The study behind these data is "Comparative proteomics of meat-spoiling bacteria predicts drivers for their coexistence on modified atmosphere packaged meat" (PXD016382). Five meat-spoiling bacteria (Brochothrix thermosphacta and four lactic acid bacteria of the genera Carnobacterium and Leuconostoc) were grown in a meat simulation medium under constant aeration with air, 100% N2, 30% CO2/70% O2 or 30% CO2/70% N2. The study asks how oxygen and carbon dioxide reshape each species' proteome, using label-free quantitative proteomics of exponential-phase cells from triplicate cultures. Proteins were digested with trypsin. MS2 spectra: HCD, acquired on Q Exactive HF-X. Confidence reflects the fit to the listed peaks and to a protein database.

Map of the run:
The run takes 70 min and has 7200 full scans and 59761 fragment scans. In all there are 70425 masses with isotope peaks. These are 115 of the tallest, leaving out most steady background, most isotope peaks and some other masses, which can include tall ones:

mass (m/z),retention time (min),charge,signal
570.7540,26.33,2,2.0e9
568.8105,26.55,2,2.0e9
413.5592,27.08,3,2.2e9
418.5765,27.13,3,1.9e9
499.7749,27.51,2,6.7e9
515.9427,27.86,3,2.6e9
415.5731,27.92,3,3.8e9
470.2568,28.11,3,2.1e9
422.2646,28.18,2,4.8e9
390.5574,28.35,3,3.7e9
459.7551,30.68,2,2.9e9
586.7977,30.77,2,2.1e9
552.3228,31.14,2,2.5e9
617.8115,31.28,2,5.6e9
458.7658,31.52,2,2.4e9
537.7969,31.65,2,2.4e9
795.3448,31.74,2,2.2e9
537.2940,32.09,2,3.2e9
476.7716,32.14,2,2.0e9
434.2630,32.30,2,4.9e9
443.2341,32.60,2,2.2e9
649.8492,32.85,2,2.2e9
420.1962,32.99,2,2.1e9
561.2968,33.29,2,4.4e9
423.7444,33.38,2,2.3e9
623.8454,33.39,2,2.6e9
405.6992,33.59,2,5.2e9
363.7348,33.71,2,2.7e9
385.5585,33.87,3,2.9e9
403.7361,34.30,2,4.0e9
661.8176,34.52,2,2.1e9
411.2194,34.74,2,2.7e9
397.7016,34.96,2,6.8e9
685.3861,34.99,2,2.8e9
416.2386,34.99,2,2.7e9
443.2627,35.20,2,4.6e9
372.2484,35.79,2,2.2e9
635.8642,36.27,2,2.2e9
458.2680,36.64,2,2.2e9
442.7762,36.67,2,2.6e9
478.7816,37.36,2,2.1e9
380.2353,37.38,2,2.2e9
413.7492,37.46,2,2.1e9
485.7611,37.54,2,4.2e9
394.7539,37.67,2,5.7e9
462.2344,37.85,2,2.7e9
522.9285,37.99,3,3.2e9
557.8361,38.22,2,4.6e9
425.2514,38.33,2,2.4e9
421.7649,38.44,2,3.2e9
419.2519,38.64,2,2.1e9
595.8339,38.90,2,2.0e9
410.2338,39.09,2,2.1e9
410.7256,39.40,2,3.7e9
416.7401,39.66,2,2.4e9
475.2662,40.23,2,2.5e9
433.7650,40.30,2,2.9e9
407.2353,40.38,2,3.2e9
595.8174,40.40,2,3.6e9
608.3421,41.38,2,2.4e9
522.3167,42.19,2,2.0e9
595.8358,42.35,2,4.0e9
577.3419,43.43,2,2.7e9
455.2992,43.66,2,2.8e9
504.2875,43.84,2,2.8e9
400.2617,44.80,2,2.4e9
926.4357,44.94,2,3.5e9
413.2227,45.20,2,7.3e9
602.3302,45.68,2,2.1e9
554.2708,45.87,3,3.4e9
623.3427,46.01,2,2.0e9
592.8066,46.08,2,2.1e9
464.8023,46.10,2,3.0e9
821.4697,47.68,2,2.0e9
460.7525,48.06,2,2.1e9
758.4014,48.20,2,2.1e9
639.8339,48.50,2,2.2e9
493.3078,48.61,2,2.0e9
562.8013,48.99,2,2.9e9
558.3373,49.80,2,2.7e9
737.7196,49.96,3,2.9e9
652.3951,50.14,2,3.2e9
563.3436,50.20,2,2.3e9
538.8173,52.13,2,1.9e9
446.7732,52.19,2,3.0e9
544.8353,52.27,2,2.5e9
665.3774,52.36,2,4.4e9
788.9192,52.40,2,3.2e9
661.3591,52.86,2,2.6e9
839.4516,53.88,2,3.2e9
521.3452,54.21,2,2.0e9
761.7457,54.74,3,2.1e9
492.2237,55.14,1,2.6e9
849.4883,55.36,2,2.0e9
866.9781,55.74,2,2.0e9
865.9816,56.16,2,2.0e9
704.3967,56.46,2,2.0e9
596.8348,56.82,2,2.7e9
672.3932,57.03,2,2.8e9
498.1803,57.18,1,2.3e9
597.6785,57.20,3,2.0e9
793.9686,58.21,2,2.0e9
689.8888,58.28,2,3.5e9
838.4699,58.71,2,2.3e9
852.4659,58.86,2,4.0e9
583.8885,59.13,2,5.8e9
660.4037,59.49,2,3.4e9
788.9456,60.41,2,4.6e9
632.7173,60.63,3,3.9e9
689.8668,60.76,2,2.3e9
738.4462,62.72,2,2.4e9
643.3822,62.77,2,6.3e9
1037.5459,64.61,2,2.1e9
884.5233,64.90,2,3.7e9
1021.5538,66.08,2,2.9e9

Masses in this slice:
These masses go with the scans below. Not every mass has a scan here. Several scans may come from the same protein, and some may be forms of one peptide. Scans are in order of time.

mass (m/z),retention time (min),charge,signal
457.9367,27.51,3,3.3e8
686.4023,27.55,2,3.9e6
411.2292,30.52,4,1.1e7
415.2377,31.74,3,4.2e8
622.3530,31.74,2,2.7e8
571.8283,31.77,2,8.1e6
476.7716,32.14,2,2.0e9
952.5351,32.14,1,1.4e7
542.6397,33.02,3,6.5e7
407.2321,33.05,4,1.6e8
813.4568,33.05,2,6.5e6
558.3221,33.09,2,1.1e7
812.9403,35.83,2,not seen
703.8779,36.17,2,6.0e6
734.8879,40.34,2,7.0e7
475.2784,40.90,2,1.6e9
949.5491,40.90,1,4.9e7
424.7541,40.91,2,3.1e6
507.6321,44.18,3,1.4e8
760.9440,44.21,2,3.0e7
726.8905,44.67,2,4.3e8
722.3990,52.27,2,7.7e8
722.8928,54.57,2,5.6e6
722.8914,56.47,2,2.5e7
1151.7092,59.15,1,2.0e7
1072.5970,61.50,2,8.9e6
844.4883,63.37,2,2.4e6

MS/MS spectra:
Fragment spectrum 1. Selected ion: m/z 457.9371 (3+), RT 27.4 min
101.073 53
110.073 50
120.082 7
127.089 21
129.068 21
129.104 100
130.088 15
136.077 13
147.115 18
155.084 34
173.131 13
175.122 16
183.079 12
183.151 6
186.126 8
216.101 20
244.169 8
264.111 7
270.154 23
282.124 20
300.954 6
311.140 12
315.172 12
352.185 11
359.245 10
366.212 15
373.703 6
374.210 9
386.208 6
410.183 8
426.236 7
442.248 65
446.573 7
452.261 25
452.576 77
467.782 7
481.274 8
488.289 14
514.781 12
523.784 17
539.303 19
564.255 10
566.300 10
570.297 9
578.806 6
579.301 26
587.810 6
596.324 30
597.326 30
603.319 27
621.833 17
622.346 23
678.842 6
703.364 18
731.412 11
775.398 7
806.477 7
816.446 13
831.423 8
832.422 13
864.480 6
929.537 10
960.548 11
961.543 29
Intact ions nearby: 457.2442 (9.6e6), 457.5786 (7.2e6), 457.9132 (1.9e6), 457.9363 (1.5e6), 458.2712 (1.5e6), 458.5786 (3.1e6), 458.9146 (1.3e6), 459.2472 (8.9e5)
Ions assigned: 147.115 is y1 +K | 566.300 is y4 +QYQ | 703.364 is y5 +H | 352.185 is y5^2+ | 816.446 is y6 +L | 929.537 is y7 +I | 622.346 is y10^2+ +TNV | 467.782 is b8^2+ | 129.104 is y1-18 | 130.088 is y1-17 | 426.236 is b4-17 | 452.261 is precursor-17^3+ | 101.073 is imm Q | 110.073 is imm H | 136.077 is imm Y
Proposed sequence: KTNVILHQYQK [almost certain]
From: Large ribosomal subunit protein bL25 (ctc, A0A1D2L6R4)
Another precursor seems to contribute: QAQESVKDEAIR [z=3] - 175.122 is y1 | 359.245 is y3 | 488.289 is y4 | 603.319 is y5 | 731.412 is y6

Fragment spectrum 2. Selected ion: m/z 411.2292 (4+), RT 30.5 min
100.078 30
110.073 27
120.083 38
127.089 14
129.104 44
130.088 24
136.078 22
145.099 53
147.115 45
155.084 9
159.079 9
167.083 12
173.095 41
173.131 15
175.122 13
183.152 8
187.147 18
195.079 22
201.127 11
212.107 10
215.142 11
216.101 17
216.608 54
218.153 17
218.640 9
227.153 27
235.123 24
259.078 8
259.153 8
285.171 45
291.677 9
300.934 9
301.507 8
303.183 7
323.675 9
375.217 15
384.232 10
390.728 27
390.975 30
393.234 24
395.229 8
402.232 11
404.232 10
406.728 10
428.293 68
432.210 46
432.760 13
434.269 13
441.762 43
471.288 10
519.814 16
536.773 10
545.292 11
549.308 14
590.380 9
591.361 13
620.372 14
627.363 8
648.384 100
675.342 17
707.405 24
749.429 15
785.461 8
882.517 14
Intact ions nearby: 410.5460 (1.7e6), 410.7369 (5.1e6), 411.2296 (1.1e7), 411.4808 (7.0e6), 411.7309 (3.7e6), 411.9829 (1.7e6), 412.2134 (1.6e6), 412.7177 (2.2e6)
Ions assigned: 147.115 is y1 +K | 434.269 is y4 +SSI | 785.461 is y7 +HTI | 393.234 is y7^2+ | 882.517 is y8 +P | 441.762 is y8^2+ | 549.308 is y10^2+ +TN | 404.232 is y11^3+ +I | 285.171 is b2 +RQ | 432.210 is b3 +M[Oxidation] | 216.608 is b3^2+ | 545.292 is b4 +I | 323.675 is b5^2+ +T | 129.104 is y1-18 | 130.088 is y1-17 | 384.232 is y7-18^2+ | 432.760 is y8-18^2+ | 395.229 is precursor-64^4+ | 406.728 is precursor-18^4+ | 110.073 is imm H
Proposed sequence: RQM[Oxidation]ITNPHTISSIK [almost certain]
From: Chaperone protein DnaK (dnaK, A0A1D2KP24)

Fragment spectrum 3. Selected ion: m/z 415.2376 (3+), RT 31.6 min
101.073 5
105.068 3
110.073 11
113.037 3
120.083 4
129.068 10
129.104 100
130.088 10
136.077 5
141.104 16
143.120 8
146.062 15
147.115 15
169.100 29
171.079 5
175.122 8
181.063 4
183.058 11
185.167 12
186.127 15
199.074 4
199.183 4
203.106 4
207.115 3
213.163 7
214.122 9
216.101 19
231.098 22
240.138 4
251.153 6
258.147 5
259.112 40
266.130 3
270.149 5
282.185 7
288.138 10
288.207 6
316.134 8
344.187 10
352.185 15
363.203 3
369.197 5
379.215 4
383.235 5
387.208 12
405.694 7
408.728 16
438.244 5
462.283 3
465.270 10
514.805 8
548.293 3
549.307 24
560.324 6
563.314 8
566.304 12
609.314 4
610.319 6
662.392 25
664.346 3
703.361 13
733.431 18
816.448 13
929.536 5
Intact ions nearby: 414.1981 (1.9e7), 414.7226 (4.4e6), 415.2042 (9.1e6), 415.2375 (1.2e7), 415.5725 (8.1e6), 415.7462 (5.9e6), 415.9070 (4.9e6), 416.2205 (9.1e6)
Compared with scan 1, this peptide measures about 128.10 Da lighter. The peaks in common include that scan's y1, y4, y5, y5^2+, y6 and y7.
Ions assigned: 147.115 is y1 +K | 438.244 is y3 +YQ | 566.304 is y4 +Q | 703.361 is y5 +H | 352.185 is y5^2+ | 816.448 is y6 +L | 408.728 is y6^2+ | 929.536 is y7 +I | 465.270 is y7^2+ | 514.805 is y8^2+ +V | 216.101 is b2 +TN | 129.104 is y1-18 | 130.088 is y1-17 | 258.147 is y2-17 | 548.293 is y4-18 | 563.314 is y9-17^2+ | 199.074 is b2-17 | 379.215 is internal LHQ | 101.073 is imm Q | 110.073 is imm H | 136.077 is imm Y
Proposed sequence: TNVILHQYQK [almost certain]
From: Large ribosomal subunit protein bL25 (ctc, A0A1D2L6R4)

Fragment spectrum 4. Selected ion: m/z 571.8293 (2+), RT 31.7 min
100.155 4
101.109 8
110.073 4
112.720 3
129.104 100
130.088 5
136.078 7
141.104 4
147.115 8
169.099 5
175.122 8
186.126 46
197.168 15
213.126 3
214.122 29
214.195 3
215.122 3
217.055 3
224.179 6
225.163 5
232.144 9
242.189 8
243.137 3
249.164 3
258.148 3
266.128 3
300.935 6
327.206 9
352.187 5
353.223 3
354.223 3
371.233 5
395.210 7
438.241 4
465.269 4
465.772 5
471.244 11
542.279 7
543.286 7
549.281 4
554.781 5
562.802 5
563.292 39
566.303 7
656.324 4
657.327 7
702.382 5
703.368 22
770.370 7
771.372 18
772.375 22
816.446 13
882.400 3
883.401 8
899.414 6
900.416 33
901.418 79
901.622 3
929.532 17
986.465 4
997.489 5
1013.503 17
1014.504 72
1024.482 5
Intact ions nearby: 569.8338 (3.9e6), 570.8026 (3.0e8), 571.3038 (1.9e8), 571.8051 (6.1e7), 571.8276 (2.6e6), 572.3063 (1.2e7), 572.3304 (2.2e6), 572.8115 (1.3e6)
Against scan 3, this peptide measures about 101.05 Da lighter. The two peak together, so the shorter may have broken off the longer in the ion source. The peaks in common include that scan's y1, y3, y4, y5, y5^2+, y6, y7 and y7^2+.
Ions assigned: 147.115 is y1 +K | 438.241 is y3 +YQ | 566.303 is y4 +Q | 703.368 is y5 +H | 352.187 is y5^2+ | 816.446 is y6 +L | 929.532 is y7 +I | 465.269 is y7^2+ | 214.122 is b2 +NV | 327.206 is b3 +I | 129.104 is y1-18 | 130.088 is y1-17 | 258.148 is y2-17 | 549.281 is y4-17 | 186.126 is a2 | 542.279 is internal LHQY | 101.109 is imm K | 110.073 is imm H | 136.078 is imm Y
Proposed sequence: NVILHQYQK [almost certain]
From: Large ribosomal subunit protein bL25 (ctc, A0A1D2L6R4)

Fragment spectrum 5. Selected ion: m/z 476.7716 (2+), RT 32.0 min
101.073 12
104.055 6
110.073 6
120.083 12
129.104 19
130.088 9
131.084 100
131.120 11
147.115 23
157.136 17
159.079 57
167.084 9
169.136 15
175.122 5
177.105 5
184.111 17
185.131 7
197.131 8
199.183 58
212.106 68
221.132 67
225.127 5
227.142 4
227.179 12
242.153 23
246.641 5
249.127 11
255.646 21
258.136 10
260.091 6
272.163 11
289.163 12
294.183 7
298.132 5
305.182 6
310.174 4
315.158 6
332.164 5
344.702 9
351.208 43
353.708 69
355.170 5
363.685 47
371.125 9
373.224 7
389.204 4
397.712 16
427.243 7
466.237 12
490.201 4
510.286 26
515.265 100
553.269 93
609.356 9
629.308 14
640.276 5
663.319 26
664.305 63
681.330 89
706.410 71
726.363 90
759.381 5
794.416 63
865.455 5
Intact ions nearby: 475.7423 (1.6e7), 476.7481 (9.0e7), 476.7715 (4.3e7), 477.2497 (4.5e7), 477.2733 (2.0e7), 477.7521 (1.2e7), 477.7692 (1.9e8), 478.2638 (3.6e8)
Ions assigned: 175.122 is y1 +R | 289.163 is y3 +GG | 515.265 is y5 +PE | 258.136 is y5^2+ | 629.308 is y6 +N | 315.158 is y6^2+ | 726.363 is y7 +P | 363.685 is y7^2+ | 227.179 is b2 +II | 355.170 is y7-17^2+ | 199.183 is a2
Proposed sequence: IIPNPEGGR [more likely than not]
From: Chaperone protein DnaK (dnaK, A0A1D2KP24), if the peptide is right
Another precursor seems to contribute: TFPVHTPR [z=2] - 249.127 is b2 | 373.224 is y3 | 510.286 is y4 | 609.356 is y5 | 706.410 is y6

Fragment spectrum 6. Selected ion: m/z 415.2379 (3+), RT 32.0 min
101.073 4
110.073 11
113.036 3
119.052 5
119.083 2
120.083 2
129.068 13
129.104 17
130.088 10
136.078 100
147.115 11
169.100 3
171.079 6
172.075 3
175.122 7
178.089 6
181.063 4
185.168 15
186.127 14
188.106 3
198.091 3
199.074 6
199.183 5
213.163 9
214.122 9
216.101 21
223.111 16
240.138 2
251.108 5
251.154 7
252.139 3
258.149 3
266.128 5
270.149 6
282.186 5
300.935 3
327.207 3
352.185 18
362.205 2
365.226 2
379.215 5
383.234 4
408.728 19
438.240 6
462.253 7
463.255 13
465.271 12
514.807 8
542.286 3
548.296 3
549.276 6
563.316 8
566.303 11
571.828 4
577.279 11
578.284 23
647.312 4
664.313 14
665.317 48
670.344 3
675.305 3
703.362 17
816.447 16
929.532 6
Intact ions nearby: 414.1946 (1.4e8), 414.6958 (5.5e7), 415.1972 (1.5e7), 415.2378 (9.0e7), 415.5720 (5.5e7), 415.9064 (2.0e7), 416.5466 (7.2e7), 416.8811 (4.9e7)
Same precursor as scan 3 and at about the same time. The peaks in common include scan 3's y4, y5, y5^2+, y6, y6^2+, y7, y7^2+ and y8^2+.
Ions assigned: 147.115 is y1 +K | 438.240 is y3 +YQ | 566.303 is y4 +Q | 703.362 is y5 +H | 352.185 is y5^2+ | 816.447 is y6 +L | 408.728 is y6^2+ | 929.532 is y7 +I | 465.271 is y7^2+ | 514.807 is y8^2+ +V | 571.828 is y9^2+ +N | 216.101 is b2 +TN | 129.104 is y1-18 | 130.088 is y1-17 | 258.149 is y2-17 | 549.276 is y4-17 | 563.316 is y9-17^2+ | 198.091 is b2-18 | 199.074 is b2-17 | 188.106 is a2 | 185.168 is internal VI-28 | 186.127 is internal NV-28 | 213.163 is internal VI | 214.122 is internal NV | 251.154 is internal LH | 266.128 is internal HQ | 327.207 is internal NVI | 379.215 is internal LHQ | 101.073 is imm Q | 110.073 is imm H | 136.078 is imm Y
Proposed sequence: TNVILHQYQK [almost certain]
From: Large ribosomal subunit protein bL25 (ctc, A0A1D2L6R4)

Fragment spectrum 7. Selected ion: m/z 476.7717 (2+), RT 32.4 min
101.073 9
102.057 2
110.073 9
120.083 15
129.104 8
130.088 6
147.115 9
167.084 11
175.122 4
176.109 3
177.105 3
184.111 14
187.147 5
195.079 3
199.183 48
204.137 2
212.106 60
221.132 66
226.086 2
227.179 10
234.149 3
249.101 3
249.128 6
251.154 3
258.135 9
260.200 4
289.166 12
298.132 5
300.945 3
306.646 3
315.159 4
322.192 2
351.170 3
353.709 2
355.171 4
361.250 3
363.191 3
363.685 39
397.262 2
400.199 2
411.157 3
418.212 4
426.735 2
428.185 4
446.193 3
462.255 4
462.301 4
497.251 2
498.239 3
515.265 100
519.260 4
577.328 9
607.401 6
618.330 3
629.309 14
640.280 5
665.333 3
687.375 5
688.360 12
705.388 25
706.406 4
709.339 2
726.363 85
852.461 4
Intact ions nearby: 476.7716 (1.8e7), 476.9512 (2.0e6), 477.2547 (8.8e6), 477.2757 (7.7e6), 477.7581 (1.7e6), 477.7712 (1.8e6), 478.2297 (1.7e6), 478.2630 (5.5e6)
Ions assigned: 175.122 is y1 +R | 289.166 is y3 +GG | 418.212 is y4 +E | 515.265 is y5 +P | 258.135 is y5^2+ | 629.309 is y6 +N | 315.159 is y6^2+ | 726.363 is y7 +P | 363.685 is y7^2+ | 227.179 is b2 +II | 400.199 is y4-18 | 497.251 is y5-18 | 498.239 is y5-17 | 249.128 is y5-18^2+ | 306.646 is y6-17^2+ | 709.339 is y7-17 | 355.171 is y7-17^2+ | 199.183 is a2 | 184.111 is internal PN-28 | 212.106 is internal PN | 102.057 is imm E
Proposed sequence: IIPNPEGGR [highly likely]
From: Chaperone protein DnaK (dnaK, A0A1D2KP24)
Another precursor seems to contribute: TFQDTTIK [z=2] - 147.115 is y1 | 260.200 is y2 | 361.250 is y3 | 462.301 is y4 | 577.328 is y5 | 705.388 is y6 | 852.461 is y7

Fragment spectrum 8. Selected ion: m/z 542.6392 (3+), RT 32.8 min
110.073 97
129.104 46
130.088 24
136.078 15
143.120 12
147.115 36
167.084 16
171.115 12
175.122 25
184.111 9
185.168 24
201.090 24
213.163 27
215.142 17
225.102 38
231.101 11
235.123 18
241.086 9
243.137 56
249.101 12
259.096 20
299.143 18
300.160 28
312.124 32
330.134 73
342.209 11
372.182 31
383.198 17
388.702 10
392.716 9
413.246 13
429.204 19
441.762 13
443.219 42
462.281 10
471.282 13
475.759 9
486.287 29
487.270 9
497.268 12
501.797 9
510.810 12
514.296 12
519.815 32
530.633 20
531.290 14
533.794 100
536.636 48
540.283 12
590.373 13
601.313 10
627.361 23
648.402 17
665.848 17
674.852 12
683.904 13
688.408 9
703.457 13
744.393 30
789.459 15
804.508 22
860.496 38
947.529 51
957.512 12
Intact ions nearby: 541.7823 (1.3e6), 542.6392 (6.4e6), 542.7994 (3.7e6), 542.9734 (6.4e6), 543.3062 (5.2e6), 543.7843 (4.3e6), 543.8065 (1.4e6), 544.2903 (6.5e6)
Ions assigned: no assignments
Proposed sequence: not identified

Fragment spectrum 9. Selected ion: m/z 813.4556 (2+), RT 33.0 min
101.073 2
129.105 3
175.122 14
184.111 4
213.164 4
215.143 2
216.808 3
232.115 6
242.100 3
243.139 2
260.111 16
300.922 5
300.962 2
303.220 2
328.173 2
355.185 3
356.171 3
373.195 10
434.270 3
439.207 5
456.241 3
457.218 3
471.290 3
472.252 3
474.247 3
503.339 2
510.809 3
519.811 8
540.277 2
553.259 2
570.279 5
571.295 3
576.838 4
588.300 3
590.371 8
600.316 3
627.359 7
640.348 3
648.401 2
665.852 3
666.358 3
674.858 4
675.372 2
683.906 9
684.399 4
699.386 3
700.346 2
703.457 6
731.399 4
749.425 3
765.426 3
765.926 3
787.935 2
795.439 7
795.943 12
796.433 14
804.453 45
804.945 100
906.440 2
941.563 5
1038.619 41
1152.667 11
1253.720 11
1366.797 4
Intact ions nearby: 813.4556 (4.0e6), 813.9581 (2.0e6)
Ions assigned: 175.122 is y1 +R | 303.220 is y2 +K | 503.339 is y4 +SI | 590.371 is y5 +S | 703.457 is y6 +I | 941.563 is y8 +HT | 471.290 is y8^2+ | 1038.619 is y9 +P | 519.811 is y9^2+ | 1152.667 is y10 +N | 576.838 is y10^2+ | 1253.720 is y11 +T | 627.359 is y11^2+ | 1366.797 is y12 +I | 683.906 is y12^2+ | 749.425 is y13^2+ +M | 260.111 is b2 +QM | 373.195 is b3 +I | 474.247 is b4 +T | 588.300 is b5 +N | 510.809 is y9-18^2+ | 242.100 is b2-18 | 355.185 is b3-18 | 356.171 is b3-17 | 456.241 is b4-18 | 457.218 is b4-17 | 570.279 is b5-18 | 906.440 is b8-17 | 101.073 is a1 | 232.115 is a2 | 804.453 is precursor-18^2+ | 804.945 is precursor-17^2+ | 215.143 is internal IT
Proposed sequence: QMITNPHTISSIKR [almost certain]
From: Chaperone protein DnaK (dnaK, A0A1D2KP24)

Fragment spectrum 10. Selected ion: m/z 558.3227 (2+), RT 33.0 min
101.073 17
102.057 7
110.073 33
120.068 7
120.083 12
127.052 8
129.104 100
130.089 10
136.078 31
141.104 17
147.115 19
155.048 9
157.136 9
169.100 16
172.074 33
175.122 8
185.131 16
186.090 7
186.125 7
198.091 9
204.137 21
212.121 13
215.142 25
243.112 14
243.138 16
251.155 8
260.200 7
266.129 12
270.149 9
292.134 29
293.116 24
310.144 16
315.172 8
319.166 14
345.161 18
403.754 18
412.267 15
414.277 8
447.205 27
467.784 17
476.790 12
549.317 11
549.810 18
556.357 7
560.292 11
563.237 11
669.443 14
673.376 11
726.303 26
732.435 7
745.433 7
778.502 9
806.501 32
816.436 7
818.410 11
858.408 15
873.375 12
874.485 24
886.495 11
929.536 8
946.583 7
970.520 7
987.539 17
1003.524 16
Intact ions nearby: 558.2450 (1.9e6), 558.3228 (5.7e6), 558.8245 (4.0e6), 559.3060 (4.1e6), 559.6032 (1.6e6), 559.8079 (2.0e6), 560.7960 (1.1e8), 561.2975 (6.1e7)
Compared with scan 1, the neutral mass is about 256.16 Da lighter. Shared peaks include scan 1's b8^2+. Moved by the same mass: scan 1's y4 to 310.144 (y2 here), y5 to 447.205 (y3 here), y6 to 560.292 (y4 here), y7 to 673.376 (y5 here).
Ions assigned: 310.144 is y2 +QY | 447.205 is y3 +H | 560.292 is y4 +L | 673.376 is y5 +I | 886.495 is y7 +NV | 987.539 is y8 +T | 556.357 is b5 | 669.443 is b6 +L | 806.501 is b7 +H | 403.754 is b7^2+ | 467.784 is b8^2+ +Q | 292.134 is y2-18 | 293.116 is y2-17 | 970.520 is y8-17 | 778.502 is a7 | 549.317 is precursor-18^2+ | 549.810 is precursor-17^2+ | 315.172 is internal TNV | 101.073 is imm Q | 110.073 is imm H | 136.078 is imm Y
Proposed sequence: KTNVILHQY [almost certain]
From: Large ribosomal subunit protein bL25 (ctc, A0A1D2L6R4)

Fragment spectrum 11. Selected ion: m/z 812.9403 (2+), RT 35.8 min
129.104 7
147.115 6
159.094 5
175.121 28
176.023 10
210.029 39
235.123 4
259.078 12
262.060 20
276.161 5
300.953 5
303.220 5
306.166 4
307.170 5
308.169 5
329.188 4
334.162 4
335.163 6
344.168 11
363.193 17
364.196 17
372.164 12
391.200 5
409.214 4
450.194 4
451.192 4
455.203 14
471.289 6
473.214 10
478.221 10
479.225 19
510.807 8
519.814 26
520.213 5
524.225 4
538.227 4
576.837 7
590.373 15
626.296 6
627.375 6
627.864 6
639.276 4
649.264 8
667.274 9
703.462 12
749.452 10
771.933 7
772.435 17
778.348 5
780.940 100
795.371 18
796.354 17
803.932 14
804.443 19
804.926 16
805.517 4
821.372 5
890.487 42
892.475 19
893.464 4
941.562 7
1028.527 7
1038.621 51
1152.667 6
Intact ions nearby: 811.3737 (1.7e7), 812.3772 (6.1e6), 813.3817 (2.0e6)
Against scan 9, this peptide measures about 1.03 Da lighter. Recurring here: scan 9's y5, y6, y8, y8^2+, y9, y9^2+, y10 and y10^2+. Moved by the same mass: scan 9's b2 to 259.078, b3 to 372.164, b4 to 473.214.
Ions assigned: 175.121 is y1 +R | 303.220 is y2 +K | 590.373 is y5 +SSI | 703.462 is y6 +I | 941.562 is y8 +HT | 471.289 is y8^2+ | 1038.621 is y9 +P | 519.814 is y9^2+ | 1152.667 is y10 +N | 576.837 is y10^2+ | 259.078 is b2 +[Gln->pyro-Glu]-QM[Oxidation] | 372.164 is b3 +I | 473.214 is b4 +T | 821.372 is b7 +NPH | 510.807 is y9-18^2+ | 409.214 is b4-64 | 455.203 is b4-18 | 344.168 is a3 | 780.940 is precursor-64^2+ | 803.932 is precursor-18^2+ | 329.188 is internal ITN
Proposed sequence: [Gln->pyro-Glu]-QM[Oxidation]ITNPHTISSIKR [almost certain]
From: Chaperone protein DnaK (dnaK, A0A1D2KP24)

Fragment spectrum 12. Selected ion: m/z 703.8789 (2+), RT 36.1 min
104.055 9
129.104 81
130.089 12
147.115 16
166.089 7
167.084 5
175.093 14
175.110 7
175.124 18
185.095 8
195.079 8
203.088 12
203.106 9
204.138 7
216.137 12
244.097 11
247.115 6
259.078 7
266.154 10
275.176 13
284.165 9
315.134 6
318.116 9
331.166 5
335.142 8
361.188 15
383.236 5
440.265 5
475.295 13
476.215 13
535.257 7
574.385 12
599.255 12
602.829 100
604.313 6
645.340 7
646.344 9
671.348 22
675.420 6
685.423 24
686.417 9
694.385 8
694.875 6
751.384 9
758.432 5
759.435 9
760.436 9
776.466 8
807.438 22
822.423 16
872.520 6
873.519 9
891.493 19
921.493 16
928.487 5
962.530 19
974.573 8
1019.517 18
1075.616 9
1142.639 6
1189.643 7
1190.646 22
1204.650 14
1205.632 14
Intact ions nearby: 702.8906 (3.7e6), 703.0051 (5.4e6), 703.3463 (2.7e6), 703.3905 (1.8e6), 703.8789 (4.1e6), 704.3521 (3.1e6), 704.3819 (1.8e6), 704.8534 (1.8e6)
Ions assigned: 175.124 is y1 +R | 361.188 is y3 +GE | 476.215 is y4 +D | 604.313 is y5 +K | 751.384 is y6 +F | 822.423 is y7 +A | 921.493 is y8 +V | 1204.650 is y11 +PSV | 602.829 is y11^2+ | 203.106 is b2 +TT | 185.095 is b2-18 | 175.110 is a2 | 694.875 is precursor-18^2+ | 266.154 is internal PSV-18 | 284.165 is internal PSV | 383.236 is internal PSVV
Proposed sequence: TTPSVVAFKDGER [almost certain]
From: Chaperone protein DnaK (dnaK, A0A1D2KP24)
Another precursor seems to contribute: MADQADTTVSIAGK [z=2] - 147.115 is y1 | 203.088 is b2 | 204.138 is y2 | 275.176 is y3 | 318.116 is b3 | 475.295 is y5 | 776.466 is y8 | 891.493 is y9 | 962.530 is y10

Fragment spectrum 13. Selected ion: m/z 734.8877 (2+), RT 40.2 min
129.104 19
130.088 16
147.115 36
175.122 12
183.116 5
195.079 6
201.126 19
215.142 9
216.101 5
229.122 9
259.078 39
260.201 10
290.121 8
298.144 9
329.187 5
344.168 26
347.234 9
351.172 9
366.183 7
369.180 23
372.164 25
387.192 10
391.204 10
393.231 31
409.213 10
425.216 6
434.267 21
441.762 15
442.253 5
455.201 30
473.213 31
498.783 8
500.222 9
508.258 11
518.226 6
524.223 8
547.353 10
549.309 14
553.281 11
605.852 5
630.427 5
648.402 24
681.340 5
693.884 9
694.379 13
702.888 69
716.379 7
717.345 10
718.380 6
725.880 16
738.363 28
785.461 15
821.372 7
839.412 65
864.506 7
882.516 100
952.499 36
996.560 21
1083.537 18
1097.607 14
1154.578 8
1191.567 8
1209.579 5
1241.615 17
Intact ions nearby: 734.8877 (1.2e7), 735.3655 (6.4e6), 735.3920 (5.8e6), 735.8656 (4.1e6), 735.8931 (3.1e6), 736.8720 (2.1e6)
Compared with scan 11, this peptide measures about 156.11 Da lighter. Recurring here: scan 11's b2, b3, b4 and b7. Moved by the same mass, divided by the ion's charge: that scan's y2 to 147.115 (y1 here), y5 to 434.267 (y4 here), y6 to 547.353 (y5 here), y8 to 785.461 (y7 here), y8^2+ to 393.231 (y7^2+ here).
Ions assigned: 147.115 is y1 +K | 260.201 is y2 +I | 347.234 is y3 +S | 434.267 is y4 +S | 547.353 is y5 +I | 648.402 is y6 +T | 785.461 is y7 +H | 393.231 is y7^2+ | 882.516 is y8 +P | 441.762 is y8^2+ | 996.560 is y9 +N | 498.783 is y9^2+ | 1097.607 is y10 +T | 549.309 is y10^2+ | 605.852 is y11^2+ +I | 259.078 is b2 +[Gln->pyro-Glu]-QM[Oxidation] | 372.164 is b3 +I | 473.213 is b4 +T | 821.372 is b7 +NPH | 1209.579 is b11 | 129.104 is y1-18 | 130.088 is y1-17 | 864.506 is y8-18 | 195.079 is b2-64 | 409.213 is b4-64 | 455.201 is b4-18 | 1191.567 is b11-18 | 344.168 is a3 | 702.888 is precursor-64^2+ | 725.880 is precursor-18^2+ | 183.116 is internal IS-18 | 201.126 is internal IS | 215.142 is internal IT | 216.101 is internal TN | 329.187 is internal ITN
Proposed sequence: [Gln->pyro-Glu]-QM[Oxidation]ITNPHTISSIK [almost certain]
From: Chaperone protein DnaK (dnaK, A0A1D2KP24)
Another precursor seems to contribute: EVSAMITGQGAYSR [z=2] - 175.122 is y1 | 229.122 is b2 | 387.192 is b4 | 553.281 is y5 | 681.340 is y6 | 738.363 is y7 | 839.412 is y8 | 952.499 is y9 | 1083.537 is y10 | 1154.578 is y11 | 1241.615 is y12

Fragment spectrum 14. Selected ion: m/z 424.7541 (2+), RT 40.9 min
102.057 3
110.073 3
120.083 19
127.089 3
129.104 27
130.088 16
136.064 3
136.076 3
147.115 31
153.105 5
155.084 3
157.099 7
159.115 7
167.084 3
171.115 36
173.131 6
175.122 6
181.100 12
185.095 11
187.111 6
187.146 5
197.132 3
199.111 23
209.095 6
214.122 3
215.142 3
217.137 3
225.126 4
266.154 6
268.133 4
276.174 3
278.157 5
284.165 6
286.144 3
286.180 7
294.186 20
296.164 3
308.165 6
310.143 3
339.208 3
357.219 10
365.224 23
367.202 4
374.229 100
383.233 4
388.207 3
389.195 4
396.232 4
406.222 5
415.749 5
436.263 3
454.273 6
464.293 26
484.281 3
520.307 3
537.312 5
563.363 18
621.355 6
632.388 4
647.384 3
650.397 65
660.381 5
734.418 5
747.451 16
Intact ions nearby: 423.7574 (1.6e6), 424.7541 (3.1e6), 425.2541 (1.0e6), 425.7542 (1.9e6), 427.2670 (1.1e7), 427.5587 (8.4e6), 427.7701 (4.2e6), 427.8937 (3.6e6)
Ions assigned: 147.115 is y1 +K | 294.186 is y2 +F | 365.224 is y3 +A | 464.293 is y4 +V | 563.363 is y5 +V | 650.397 is y6 +S | 747.451 is y7 +P | 374.229 is y7^2+ | 199.111 is b2 +TP | 286.144 is b3 +S | 484.281 is b5 +VV | 129.104 is y1-18 | 130.088 is y1-17 | 276.174 is y2-18 | 632.388 is y6-18 | 181.100 is b2-18 | 268.133 is b3-18 | 367.202 is b4-18 | 537.312 is b6-18 | 171.115 is a2 | 415.749 is precursor-18^2+ | 157.099 is internal PS-28 | 159.115 is internal SV-28 | 167.084 is internal PS-18 | 185.095 is internal PS | 187.111 is internal SV | 266.154 is internal PSV-18 | 284.165 is internal PSV | 286.180 is internal SVV | 357.219 is internal SVVA | 383.233 is internal PSVV | 454.273 is internal PSVVA | 120.083 is imm F
Proposed sequence: TPSVVAFK [almost certain]
From: Chaperone protein DnaK (dnaK, A0A1D2KP24)

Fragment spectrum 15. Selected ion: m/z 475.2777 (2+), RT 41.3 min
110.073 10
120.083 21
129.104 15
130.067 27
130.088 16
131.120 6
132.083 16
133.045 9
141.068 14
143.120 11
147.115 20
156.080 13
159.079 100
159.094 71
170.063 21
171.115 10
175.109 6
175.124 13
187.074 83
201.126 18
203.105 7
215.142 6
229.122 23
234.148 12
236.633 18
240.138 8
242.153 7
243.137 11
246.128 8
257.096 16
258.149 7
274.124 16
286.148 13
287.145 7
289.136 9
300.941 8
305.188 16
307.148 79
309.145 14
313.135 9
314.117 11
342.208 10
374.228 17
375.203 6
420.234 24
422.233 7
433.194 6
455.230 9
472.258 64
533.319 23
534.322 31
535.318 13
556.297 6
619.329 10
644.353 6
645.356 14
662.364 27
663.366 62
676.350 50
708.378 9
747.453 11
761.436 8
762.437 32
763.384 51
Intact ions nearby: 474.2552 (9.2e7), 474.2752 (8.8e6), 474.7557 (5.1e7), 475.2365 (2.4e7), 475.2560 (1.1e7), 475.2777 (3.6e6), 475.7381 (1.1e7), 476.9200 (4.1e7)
Against scan 14, this peptide measures about 101.05 Da heavier. Recurring here: that scan's y1, y7 and y7^2+.
Ions assigned: 147.115 is y1 +K | 747.453 is y7 | 374.228 is y7^2+ | 203.105 is b2 +TT | 130.088 is y1-17 | 175.109 is a2 | 120.083 is imm F
Proposed sequence: TTPSVVAFK [highly likely]
From: Chaperone protein DnaK (dnaK, A0A1D2KP24)

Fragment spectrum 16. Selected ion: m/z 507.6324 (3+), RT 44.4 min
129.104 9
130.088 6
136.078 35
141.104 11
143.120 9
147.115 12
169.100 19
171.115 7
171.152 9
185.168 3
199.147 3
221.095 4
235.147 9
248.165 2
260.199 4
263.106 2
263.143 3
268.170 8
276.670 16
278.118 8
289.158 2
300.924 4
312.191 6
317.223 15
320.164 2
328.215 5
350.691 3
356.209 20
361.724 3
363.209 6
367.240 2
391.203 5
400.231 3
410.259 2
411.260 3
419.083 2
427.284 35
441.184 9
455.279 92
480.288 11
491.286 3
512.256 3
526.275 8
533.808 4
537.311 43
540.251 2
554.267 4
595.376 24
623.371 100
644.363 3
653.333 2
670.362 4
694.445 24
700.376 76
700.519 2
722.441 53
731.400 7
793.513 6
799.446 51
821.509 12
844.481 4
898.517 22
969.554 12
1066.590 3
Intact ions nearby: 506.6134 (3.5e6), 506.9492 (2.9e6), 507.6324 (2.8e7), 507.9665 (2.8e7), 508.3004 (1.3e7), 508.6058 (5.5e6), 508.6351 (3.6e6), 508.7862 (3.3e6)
Ions assigned: 147.115 is y1 +K | 260.199 is y2 +I | 317.223 is y3 +G | 480.288 is y4 +Y | 537.311 is y5 +G | 700.376 is y6 +Y | 350.691 is y6^2+ | 799.446 is y7 +V | 898.517 is y8 +V | 969.554 is y9 +A | 533.808 is y10^2+ +P | 356.209 is b4 | 455.279 is b5 +V | 276.670 is b6^2+ +P | 623.371 is b7 +A | 312.191 is b7^2+ | 722.441 is b8 +V | 361.724 is b8^2+ | 821.509 is b9 +V | 411.260 is b9^2+ | 129.104 is y1-18 | 130.088 is y1-17 | 328.215 is a4 | 427.284 is a5 | 595.376 is a7 | 694.445 is a8 | 793.513 is a9 | 141.104 is internal PA-28 | 143.120 is internal AV-28 | 169.100 is internal PA | 171.115 is internal AV | 171.152 is internal VV-28 | 199.147 is internal VV | 221.095 is internal YG | 235.147 is internal VY-28 | 263.143 is internal VY | 268.170 is internal AVP | 278.118 is internal GYG | 320.164 is internal VYG | 367.240 is internal VPAV | 391.203 is internal GYGI | 441.184 is internal YGYG | 136.078 is imm Y
Proposed sequence: RAGAVPAVVYGYGIK [almost certain]
From: Large ribosomal subunit protein bL25 (ctc, A0A1D2L6R4)

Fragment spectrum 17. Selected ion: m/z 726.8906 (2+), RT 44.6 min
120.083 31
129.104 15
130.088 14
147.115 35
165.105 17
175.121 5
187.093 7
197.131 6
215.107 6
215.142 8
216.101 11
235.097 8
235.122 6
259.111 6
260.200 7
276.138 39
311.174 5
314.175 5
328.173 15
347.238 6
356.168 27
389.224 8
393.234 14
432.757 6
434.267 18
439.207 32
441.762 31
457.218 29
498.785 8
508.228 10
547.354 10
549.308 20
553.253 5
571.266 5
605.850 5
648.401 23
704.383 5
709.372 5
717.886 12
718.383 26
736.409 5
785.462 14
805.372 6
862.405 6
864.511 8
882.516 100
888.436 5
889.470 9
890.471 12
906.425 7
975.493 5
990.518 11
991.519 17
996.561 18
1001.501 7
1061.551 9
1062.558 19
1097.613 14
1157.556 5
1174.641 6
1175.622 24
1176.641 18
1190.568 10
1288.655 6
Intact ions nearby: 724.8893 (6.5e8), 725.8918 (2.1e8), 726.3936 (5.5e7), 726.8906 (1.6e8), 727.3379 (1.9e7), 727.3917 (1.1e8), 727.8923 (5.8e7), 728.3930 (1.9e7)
Relative to scan 13, the neutral mass is about 15.99 Da lighter. The peaks in common include that scan's y7^2+, y8, y8^2+, y9, y9^2+, y10, y10^2+ and y11^2+. Shifted by that mass: that scan's b3 to 356.168, b4 to 457.218, b7 to 805.372.
Ions assigned: 147.115 is y1 +K | 260.200 is y2 +I | 434.267 is y4 +SS | 547.354 is y5 +I | 648.401 is y6 +T | 785.462 is y7 +H | 393.234 is y7^2+ | 882.516 is y8 +P | 441.762 is y8^2+ | 996.561 is y9 +N | 498.785 is y9^2+ | 1097.613 is y10 +T | 549.308 is y10^2+ | 605.850 is y11^2+ +I | 356.168 is b3 +[Gln->pyro-Glu]-QMI | 457.218 is b4 +T | 571.266 is b5 +N | 805.372 is b7 +PH | 906.425 is b8 +T | 129.104 is y1-18 | 130.088 is y1-17 | 864.511 is y8-18 | 432.757 is y8-18^2+ | 439.207 is b4-18 | 553.253 is b5-18 | 1001.501 is b9-18 | 1288.655 is b12-18 | 328.173 is a3 | 717.886 is precursor-18^2+ | 718.383 is precursor-17^2+ | 197.131 is internal IT-18 | 215.142 is internal IT | 216.101 is internal TN | 235.122 is internal PH
Proposed sequence: [Gln->pyro-Glu]-QMITNPHTISSIK [almost certain]
From: Chaperone protein DnaK (dnaK, A0A1D2KP24)

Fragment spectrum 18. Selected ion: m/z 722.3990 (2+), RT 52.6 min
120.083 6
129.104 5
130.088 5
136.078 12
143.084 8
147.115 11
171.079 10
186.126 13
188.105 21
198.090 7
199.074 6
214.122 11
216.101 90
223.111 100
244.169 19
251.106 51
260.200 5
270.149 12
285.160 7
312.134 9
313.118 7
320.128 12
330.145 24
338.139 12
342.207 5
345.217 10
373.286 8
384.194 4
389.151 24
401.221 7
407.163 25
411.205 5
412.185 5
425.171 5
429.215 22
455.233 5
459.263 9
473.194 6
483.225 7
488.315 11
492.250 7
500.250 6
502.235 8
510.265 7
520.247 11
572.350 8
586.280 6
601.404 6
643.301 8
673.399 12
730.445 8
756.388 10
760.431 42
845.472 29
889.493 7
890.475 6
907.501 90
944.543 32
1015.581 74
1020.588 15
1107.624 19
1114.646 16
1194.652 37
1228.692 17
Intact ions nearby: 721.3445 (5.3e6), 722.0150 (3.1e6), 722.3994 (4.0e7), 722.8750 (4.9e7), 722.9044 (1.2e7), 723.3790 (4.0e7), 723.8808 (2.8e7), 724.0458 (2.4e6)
Ions assigned: 147.115 is y1 +K | 260.200 is y2 +I | 373.286 is y3 +L | 488.315 is y4 +D | 601.404 is y5 +I | 730.445 is y6 +E | 845.472 is y7 +D | 944.543 is y8 +V | 1015.581 is y9 +A | 1114.646 is y10 +V | 1228.692 is y11 +N | 216.101 is b2 +NT | 330.145 is b3 +N | 429.215 is b4 +V | 500.250 is b5 +A | 129.104 is y1-18 | 130.088 is y1-17 | 198.090 is b2-18 | 199.074 is b2-17 | 312.134 is b3-18 | 313.118 is b3-17 | 411.205 is b4-18 | 412.185 is b4-17 | 483.225 is b5-17 | 188.105 is a2 | 401.221 is a4 | 285.160 is internal NVA | 342.207 is internal IDL | 473.194 is internal DEID
Proposed sequence: NTNVAVDEIDLIK [almost certain]
From: Large ribosomal subunit protein bL25 (ctc, A0A1D2L6R4)
Another precursor seems to contribute: SYSSIFSTLNTPK [z=2] - 244.169 is y2 | 251.106 is b2 | 338.139 is b3 | 345.217 is y3 | 425.171 is b4 | 459.263 is y4 | 572.350 is y5 | 673.399 is y6 | 760.431 is y7 | 907.501 is y8 | 1020.588 is y9 | 1107.624 is y10 | 1194.652 is y11

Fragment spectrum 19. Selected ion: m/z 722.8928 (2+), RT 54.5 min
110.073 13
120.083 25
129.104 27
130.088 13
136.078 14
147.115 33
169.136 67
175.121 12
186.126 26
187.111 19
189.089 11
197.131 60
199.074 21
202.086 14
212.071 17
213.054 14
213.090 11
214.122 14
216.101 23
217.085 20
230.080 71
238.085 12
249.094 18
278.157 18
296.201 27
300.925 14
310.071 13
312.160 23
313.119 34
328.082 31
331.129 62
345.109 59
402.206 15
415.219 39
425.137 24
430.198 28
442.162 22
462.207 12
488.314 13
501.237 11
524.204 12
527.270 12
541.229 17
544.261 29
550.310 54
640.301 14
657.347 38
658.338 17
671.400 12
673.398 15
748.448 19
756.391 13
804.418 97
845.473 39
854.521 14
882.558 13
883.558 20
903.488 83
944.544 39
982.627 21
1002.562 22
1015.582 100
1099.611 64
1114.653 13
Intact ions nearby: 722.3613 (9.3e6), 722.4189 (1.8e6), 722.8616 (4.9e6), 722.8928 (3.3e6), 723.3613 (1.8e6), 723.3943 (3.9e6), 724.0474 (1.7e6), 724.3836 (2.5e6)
Against scan 18, this peptide measures about 0.99 Da heavier. The peaks in common include scan 18's y1, y4, y7, y8, y9 and y10. Shifted by that mass: that scan's b2 to 217.085, b3 to 331.129, b4 to 430.198, b5 to 501.237.
Ions assigned: 147.115 is y1 +K | 488.314 is y4 +DLI | 845.473 is y7 +DEI | 944.544 is y8 +V | 1015.582 is y9 +A | 1114.653 is y10 +V | 217.085 is b2 +N[Deamidated]T | 331.129 is b3 +N | 430.198 is b4 +V | 501.237 is b5 +A | 129.104 is y1-18 | 130.088 is y1-17 | 199.074 is b2-18 | 313.119 is b3-18 | 189.089 is a2 | 402.206 is a4
Proposed sequence: N[Deamidated]TNVAVDEIDLIK [more likely than not]; NTN[Deamidated]VAVDEIDLIK [less likely]
Localization is not certain.
From: Large ribosomal subunit protein bL25 (ctc, A0A1D2L6R4)

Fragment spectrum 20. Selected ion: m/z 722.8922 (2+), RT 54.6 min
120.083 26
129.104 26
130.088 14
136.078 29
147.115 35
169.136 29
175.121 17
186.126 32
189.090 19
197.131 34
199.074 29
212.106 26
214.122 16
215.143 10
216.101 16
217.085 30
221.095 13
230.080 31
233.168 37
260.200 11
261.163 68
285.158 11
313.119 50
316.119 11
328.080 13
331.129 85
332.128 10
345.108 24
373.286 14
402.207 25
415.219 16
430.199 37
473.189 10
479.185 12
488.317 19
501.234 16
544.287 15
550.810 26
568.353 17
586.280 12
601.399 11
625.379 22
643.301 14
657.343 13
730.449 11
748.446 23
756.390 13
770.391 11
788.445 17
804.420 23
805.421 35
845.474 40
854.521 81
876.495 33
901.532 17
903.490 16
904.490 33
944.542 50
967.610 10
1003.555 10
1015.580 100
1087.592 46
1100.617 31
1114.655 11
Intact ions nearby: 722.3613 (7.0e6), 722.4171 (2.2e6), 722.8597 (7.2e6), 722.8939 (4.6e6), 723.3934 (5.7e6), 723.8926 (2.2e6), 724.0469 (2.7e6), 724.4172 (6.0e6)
Compared with scan 18, this peptide measures about 0.99 Da heavier. Recurring here: scan 18's y3, y4, y5, y6, y7, y8, y9 and y10. Moved by the same mass: that scan's b2 to 217.085, b3 to 331.129, b4 to 430.199, b5 to 501.234.
Ions assigned: 147.115 is y1 +K | 260.200 is y2 +I | 373.286 is y3 +L | 488.317 is y4 +D | 601.399 is y5 +I | 730.449 is y6 +E | 845.474 is y7 +D | 944.542 is y8 +V | 1015.580 is y9 +A | 1114.655 is y10 +V | 217.085 is b2 +N[Deamidated]T | 331.129 is b3 +N | 430.199 is b4 +V | 501.234 is b5 +A | 129.104 is y1-18 | 130.088 is y1-17 | 199.074 is b2-18 | 313.119 is b3-18 | 189.090 is a2 | 402.207 is a4 | 285.158 is internal NVA
Proposed sequence: N[Deamidated]TNVAVDEIDLIK [highly likely]; NTN[Deamidated]VAVDEIDLIK [less likely]
Localization is not certain.
From: Large ribosomal subunit protein bL25 (ctc, A0A1D2L6R4)

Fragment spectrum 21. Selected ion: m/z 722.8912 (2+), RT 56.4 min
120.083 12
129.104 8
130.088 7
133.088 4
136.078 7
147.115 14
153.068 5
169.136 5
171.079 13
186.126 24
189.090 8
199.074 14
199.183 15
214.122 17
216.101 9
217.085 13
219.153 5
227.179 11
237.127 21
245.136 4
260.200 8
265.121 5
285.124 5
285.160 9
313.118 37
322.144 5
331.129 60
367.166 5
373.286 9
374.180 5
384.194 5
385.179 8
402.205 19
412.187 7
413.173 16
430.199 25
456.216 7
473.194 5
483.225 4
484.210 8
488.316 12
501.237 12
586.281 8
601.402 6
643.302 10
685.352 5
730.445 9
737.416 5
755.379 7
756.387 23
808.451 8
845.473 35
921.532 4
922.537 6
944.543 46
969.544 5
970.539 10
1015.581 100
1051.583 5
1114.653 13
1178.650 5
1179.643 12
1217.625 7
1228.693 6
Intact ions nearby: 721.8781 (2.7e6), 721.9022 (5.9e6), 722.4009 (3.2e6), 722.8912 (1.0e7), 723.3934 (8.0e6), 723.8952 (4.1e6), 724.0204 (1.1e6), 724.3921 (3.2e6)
Same precursor as scan 20, but 2 min later. Shared peaks include scan 20's y3, y4, y5, y6, y7, y8, y9 and y10.
Ions assigned: 147.115 is y1 +K | 260.200 is y2 +I | 373.286 is y3 +L | 488.316 is y4 +D | 601.402 is y5 +I | 730.445 is y6 +E | 845.473 is y7 +D | 944.543 is y8 +V | 1015.581 is y9 +A | 1114.653 is y10 +V | 1228.693 is y11 +N | 217.085 is b2 +N[Deamidated]T | 331.129 is b3 +N | 430.199 is b4 +V | 501.237 is b5 +A | 129.104 is y1-18 | 130.088 is y1-17 | 199.074 is b2-18 | 313.118 is b3-18 | 412.187 is b4-18 | 413.173 is b4-17 | 483.225 is b5-18 | 484.210 is b5-17 | 189.090 is a2 | 402.205 is a4 | 186.126 is internal NV-28 | 199.183 is internal LI-28 | 214.122 is internal NV | 216.101 is internal TN | 227.179 is internal LI | 285.160 is internal NVA | 473.194 is internal DEID
Proposed sequence: N[Deamidated]TNVAVDEIDLIK [highly likely]
From: Large ribosomal subunit protein bL25 (ctc, A0A1D2L6R4)

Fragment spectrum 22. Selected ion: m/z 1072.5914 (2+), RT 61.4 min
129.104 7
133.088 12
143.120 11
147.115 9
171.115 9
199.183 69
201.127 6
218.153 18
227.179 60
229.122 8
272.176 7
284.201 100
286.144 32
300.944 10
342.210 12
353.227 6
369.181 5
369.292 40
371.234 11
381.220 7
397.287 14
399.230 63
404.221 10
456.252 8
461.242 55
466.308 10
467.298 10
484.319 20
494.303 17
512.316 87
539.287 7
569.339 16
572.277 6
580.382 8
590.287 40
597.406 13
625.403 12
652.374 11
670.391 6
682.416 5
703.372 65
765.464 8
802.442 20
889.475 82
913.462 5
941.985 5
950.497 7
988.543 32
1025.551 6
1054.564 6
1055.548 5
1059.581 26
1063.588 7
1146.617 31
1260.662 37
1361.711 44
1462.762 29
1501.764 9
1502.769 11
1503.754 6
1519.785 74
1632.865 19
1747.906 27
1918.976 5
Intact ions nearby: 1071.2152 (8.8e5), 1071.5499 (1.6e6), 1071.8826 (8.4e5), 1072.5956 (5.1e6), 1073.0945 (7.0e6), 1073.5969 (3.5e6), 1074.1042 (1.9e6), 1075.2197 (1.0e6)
Ions assigned: 147.115 is y1 +K | 218.153 is y2 +A | 404.221 is y4 +GE | 461.242 is y5 +G | 590.287 is y6 +E | 703.372 is y7 +L | 802.442 is y8 +V | 889.475 is y9 +S | 988.543 is y10 +V | 1059.581 is y11 +A | 1146.617 is y12 +S | 1260.662 is y13 +N | 1361.711 is y14 +T | 1462.762 is y15 +T | 1519.785 is y16 +G | 1632.865 is y17 +L | 1747.906 is y18 +D | 227.179 is b2 +II | 284.201 is b3 +G | 397.287 is b4 +I | 512.316 is b5 +D | 625.403 is b6 +L | 129.104 is y1-18 | 201.127 is y2-17 | 572.277 is y6-18 | 1501.764 is y16-18 | 950.497 is y20-18^2+ | 494.303 is b5-18 | 765.464 is b8-18 | 199.183 is a2 | 369.292 is a4 | 484.319 is a5 | 597.406 is a6 | 1063.588 is precursor-18^2+ | 143.120 is internal IG-28 | 171.115 is internal IG | 229.122 is internal ID | 286.144 is internal GID | 342.210 is internal IDL | 399.230 is internal IGID | 1502.769 is y16-18 iso1
Proposed sequence: IIGIDLGTTNSAVSVLEGGEAK [almost certain]
From: Chaperone protein DnaK (dnaK, A0A1D2KP24)

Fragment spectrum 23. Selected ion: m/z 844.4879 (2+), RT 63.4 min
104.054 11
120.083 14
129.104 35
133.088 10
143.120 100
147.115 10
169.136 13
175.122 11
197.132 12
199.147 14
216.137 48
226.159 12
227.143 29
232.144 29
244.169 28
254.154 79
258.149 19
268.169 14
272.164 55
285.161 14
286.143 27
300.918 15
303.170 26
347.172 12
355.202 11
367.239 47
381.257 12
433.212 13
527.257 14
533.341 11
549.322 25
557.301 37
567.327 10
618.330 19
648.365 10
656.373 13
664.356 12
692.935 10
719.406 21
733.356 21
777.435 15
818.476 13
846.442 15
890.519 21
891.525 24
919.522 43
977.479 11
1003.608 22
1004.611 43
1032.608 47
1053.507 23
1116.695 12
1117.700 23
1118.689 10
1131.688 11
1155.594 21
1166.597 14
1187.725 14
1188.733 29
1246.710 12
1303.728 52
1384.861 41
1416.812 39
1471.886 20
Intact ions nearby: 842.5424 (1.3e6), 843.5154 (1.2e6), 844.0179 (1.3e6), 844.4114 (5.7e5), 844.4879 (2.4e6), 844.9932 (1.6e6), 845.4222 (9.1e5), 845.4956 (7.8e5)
Ions assigned: 147.115 is y1 +K | 533.341 is y5 | 648.365 is y6 +D | 719.406 is y7 +A | 818.476 is y8 +V | 919.522 is y9 +T | 1032.608 is y10 +I | 1131.688 is y11 +V | 1246.710 is y12 +D | 1303.728 is y13 +G | 1416.812 is y14 +I | 272.164 is b2 +[Carbamidomethyl]-LT | 557.301 is b5 +IGD | 656.373 is b6 +V | 129.104 is y1-18 | 254.154 is b2-18 | 367.239 is b3-18 | 143.120 is a1 | 244.169 is a2 | 286.143 is internal IGD
Proposed sequence: [Carbamidomethyl]-LTIGDVITVADLTTAK [more likely than not]
From: Large ribosomal subunit protein bL25 (ctc, A0A1D2L6R4), if the peptide is right

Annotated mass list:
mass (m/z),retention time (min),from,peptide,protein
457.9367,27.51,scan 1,KTNVILHQYQK,ctc
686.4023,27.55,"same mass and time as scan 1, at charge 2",KTNVILHQYQK,ctc
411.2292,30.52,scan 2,RQM[Oxidation]ITNPHTISSIK,dnaK
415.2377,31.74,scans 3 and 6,TNVILHQYQK,ctc
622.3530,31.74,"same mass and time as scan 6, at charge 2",TNVILHQYQK,ctc
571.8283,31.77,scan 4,NVILHQYQK,ctc
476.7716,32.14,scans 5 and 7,IIPNPEGGR,dnaK
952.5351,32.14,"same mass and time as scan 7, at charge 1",IIPNPEGGR,dnaK
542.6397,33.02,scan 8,unknown,-
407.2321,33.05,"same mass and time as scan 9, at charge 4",QMITNPHTISSIKR,dnaK
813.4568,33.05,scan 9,QMITNPHTISSIKR,dnaK
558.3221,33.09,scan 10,KTNVILHQY,ctc
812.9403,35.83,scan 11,[Gln->pyro-Glu]-QM[Oxidation]ITNPHTISSIKR,dnaK
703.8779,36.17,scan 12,TTPSVVAFKDGER,dnaK
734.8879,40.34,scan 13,[Gln->pyro-Glu]-QM[Oxidation]ITNPHTISSIK,dnaK
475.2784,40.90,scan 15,TTPSVVAFK,dnaK
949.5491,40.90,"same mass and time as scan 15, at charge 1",TTPSVVAFK,dnaK
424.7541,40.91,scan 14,TPSVVAFK,dnaK
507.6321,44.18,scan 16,RAGAVPAVVYGYGIK,ctc
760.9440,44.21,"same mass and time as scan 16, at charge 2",RAGAVPAVVYGYGIK,ctc
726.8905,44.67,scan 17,[Gln->pyro-Glu]-QMITNPHTISSIK,dnaK
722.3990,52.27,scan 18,NTNVAVDEIDLIK,ctc
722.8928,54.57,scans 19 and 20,N[Deamidated]TNVAVDEIDLIK (site uncertain),ctc
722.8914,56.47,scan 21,N[Deamidated]TNVAVDEIDLIK,ctc
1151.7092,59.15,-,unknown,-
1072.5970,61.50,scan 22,IIGIDLGTTNSAVSVLEGGEAK,dnaK
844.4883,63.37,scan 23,[Carbamidomethyl]-LTIGDVITVADLTTAK (uncertain),"ctc, if the peptide is right"

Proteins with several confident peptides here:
- Scans 1, 3, 4, 6, 10, 16, 18, 19, 20 and 21: 6 peptides of Large ribosomal subunit protein bL25 (ctc, A0A1D2L6R4). These scans cover residues 23-50 and 69-79 of its 205 residues. Scan 23 may belong here too.
- Scans 2, 7, 9, 11, 12, 13, 14, 15, 17 and 22: 8 peptides of Chaperone protein DnaK (dnaK, A0A1D2KP24). These scans cover residues 4-47 and 55-69 of its 612 residues. Scan 5 may belong here too.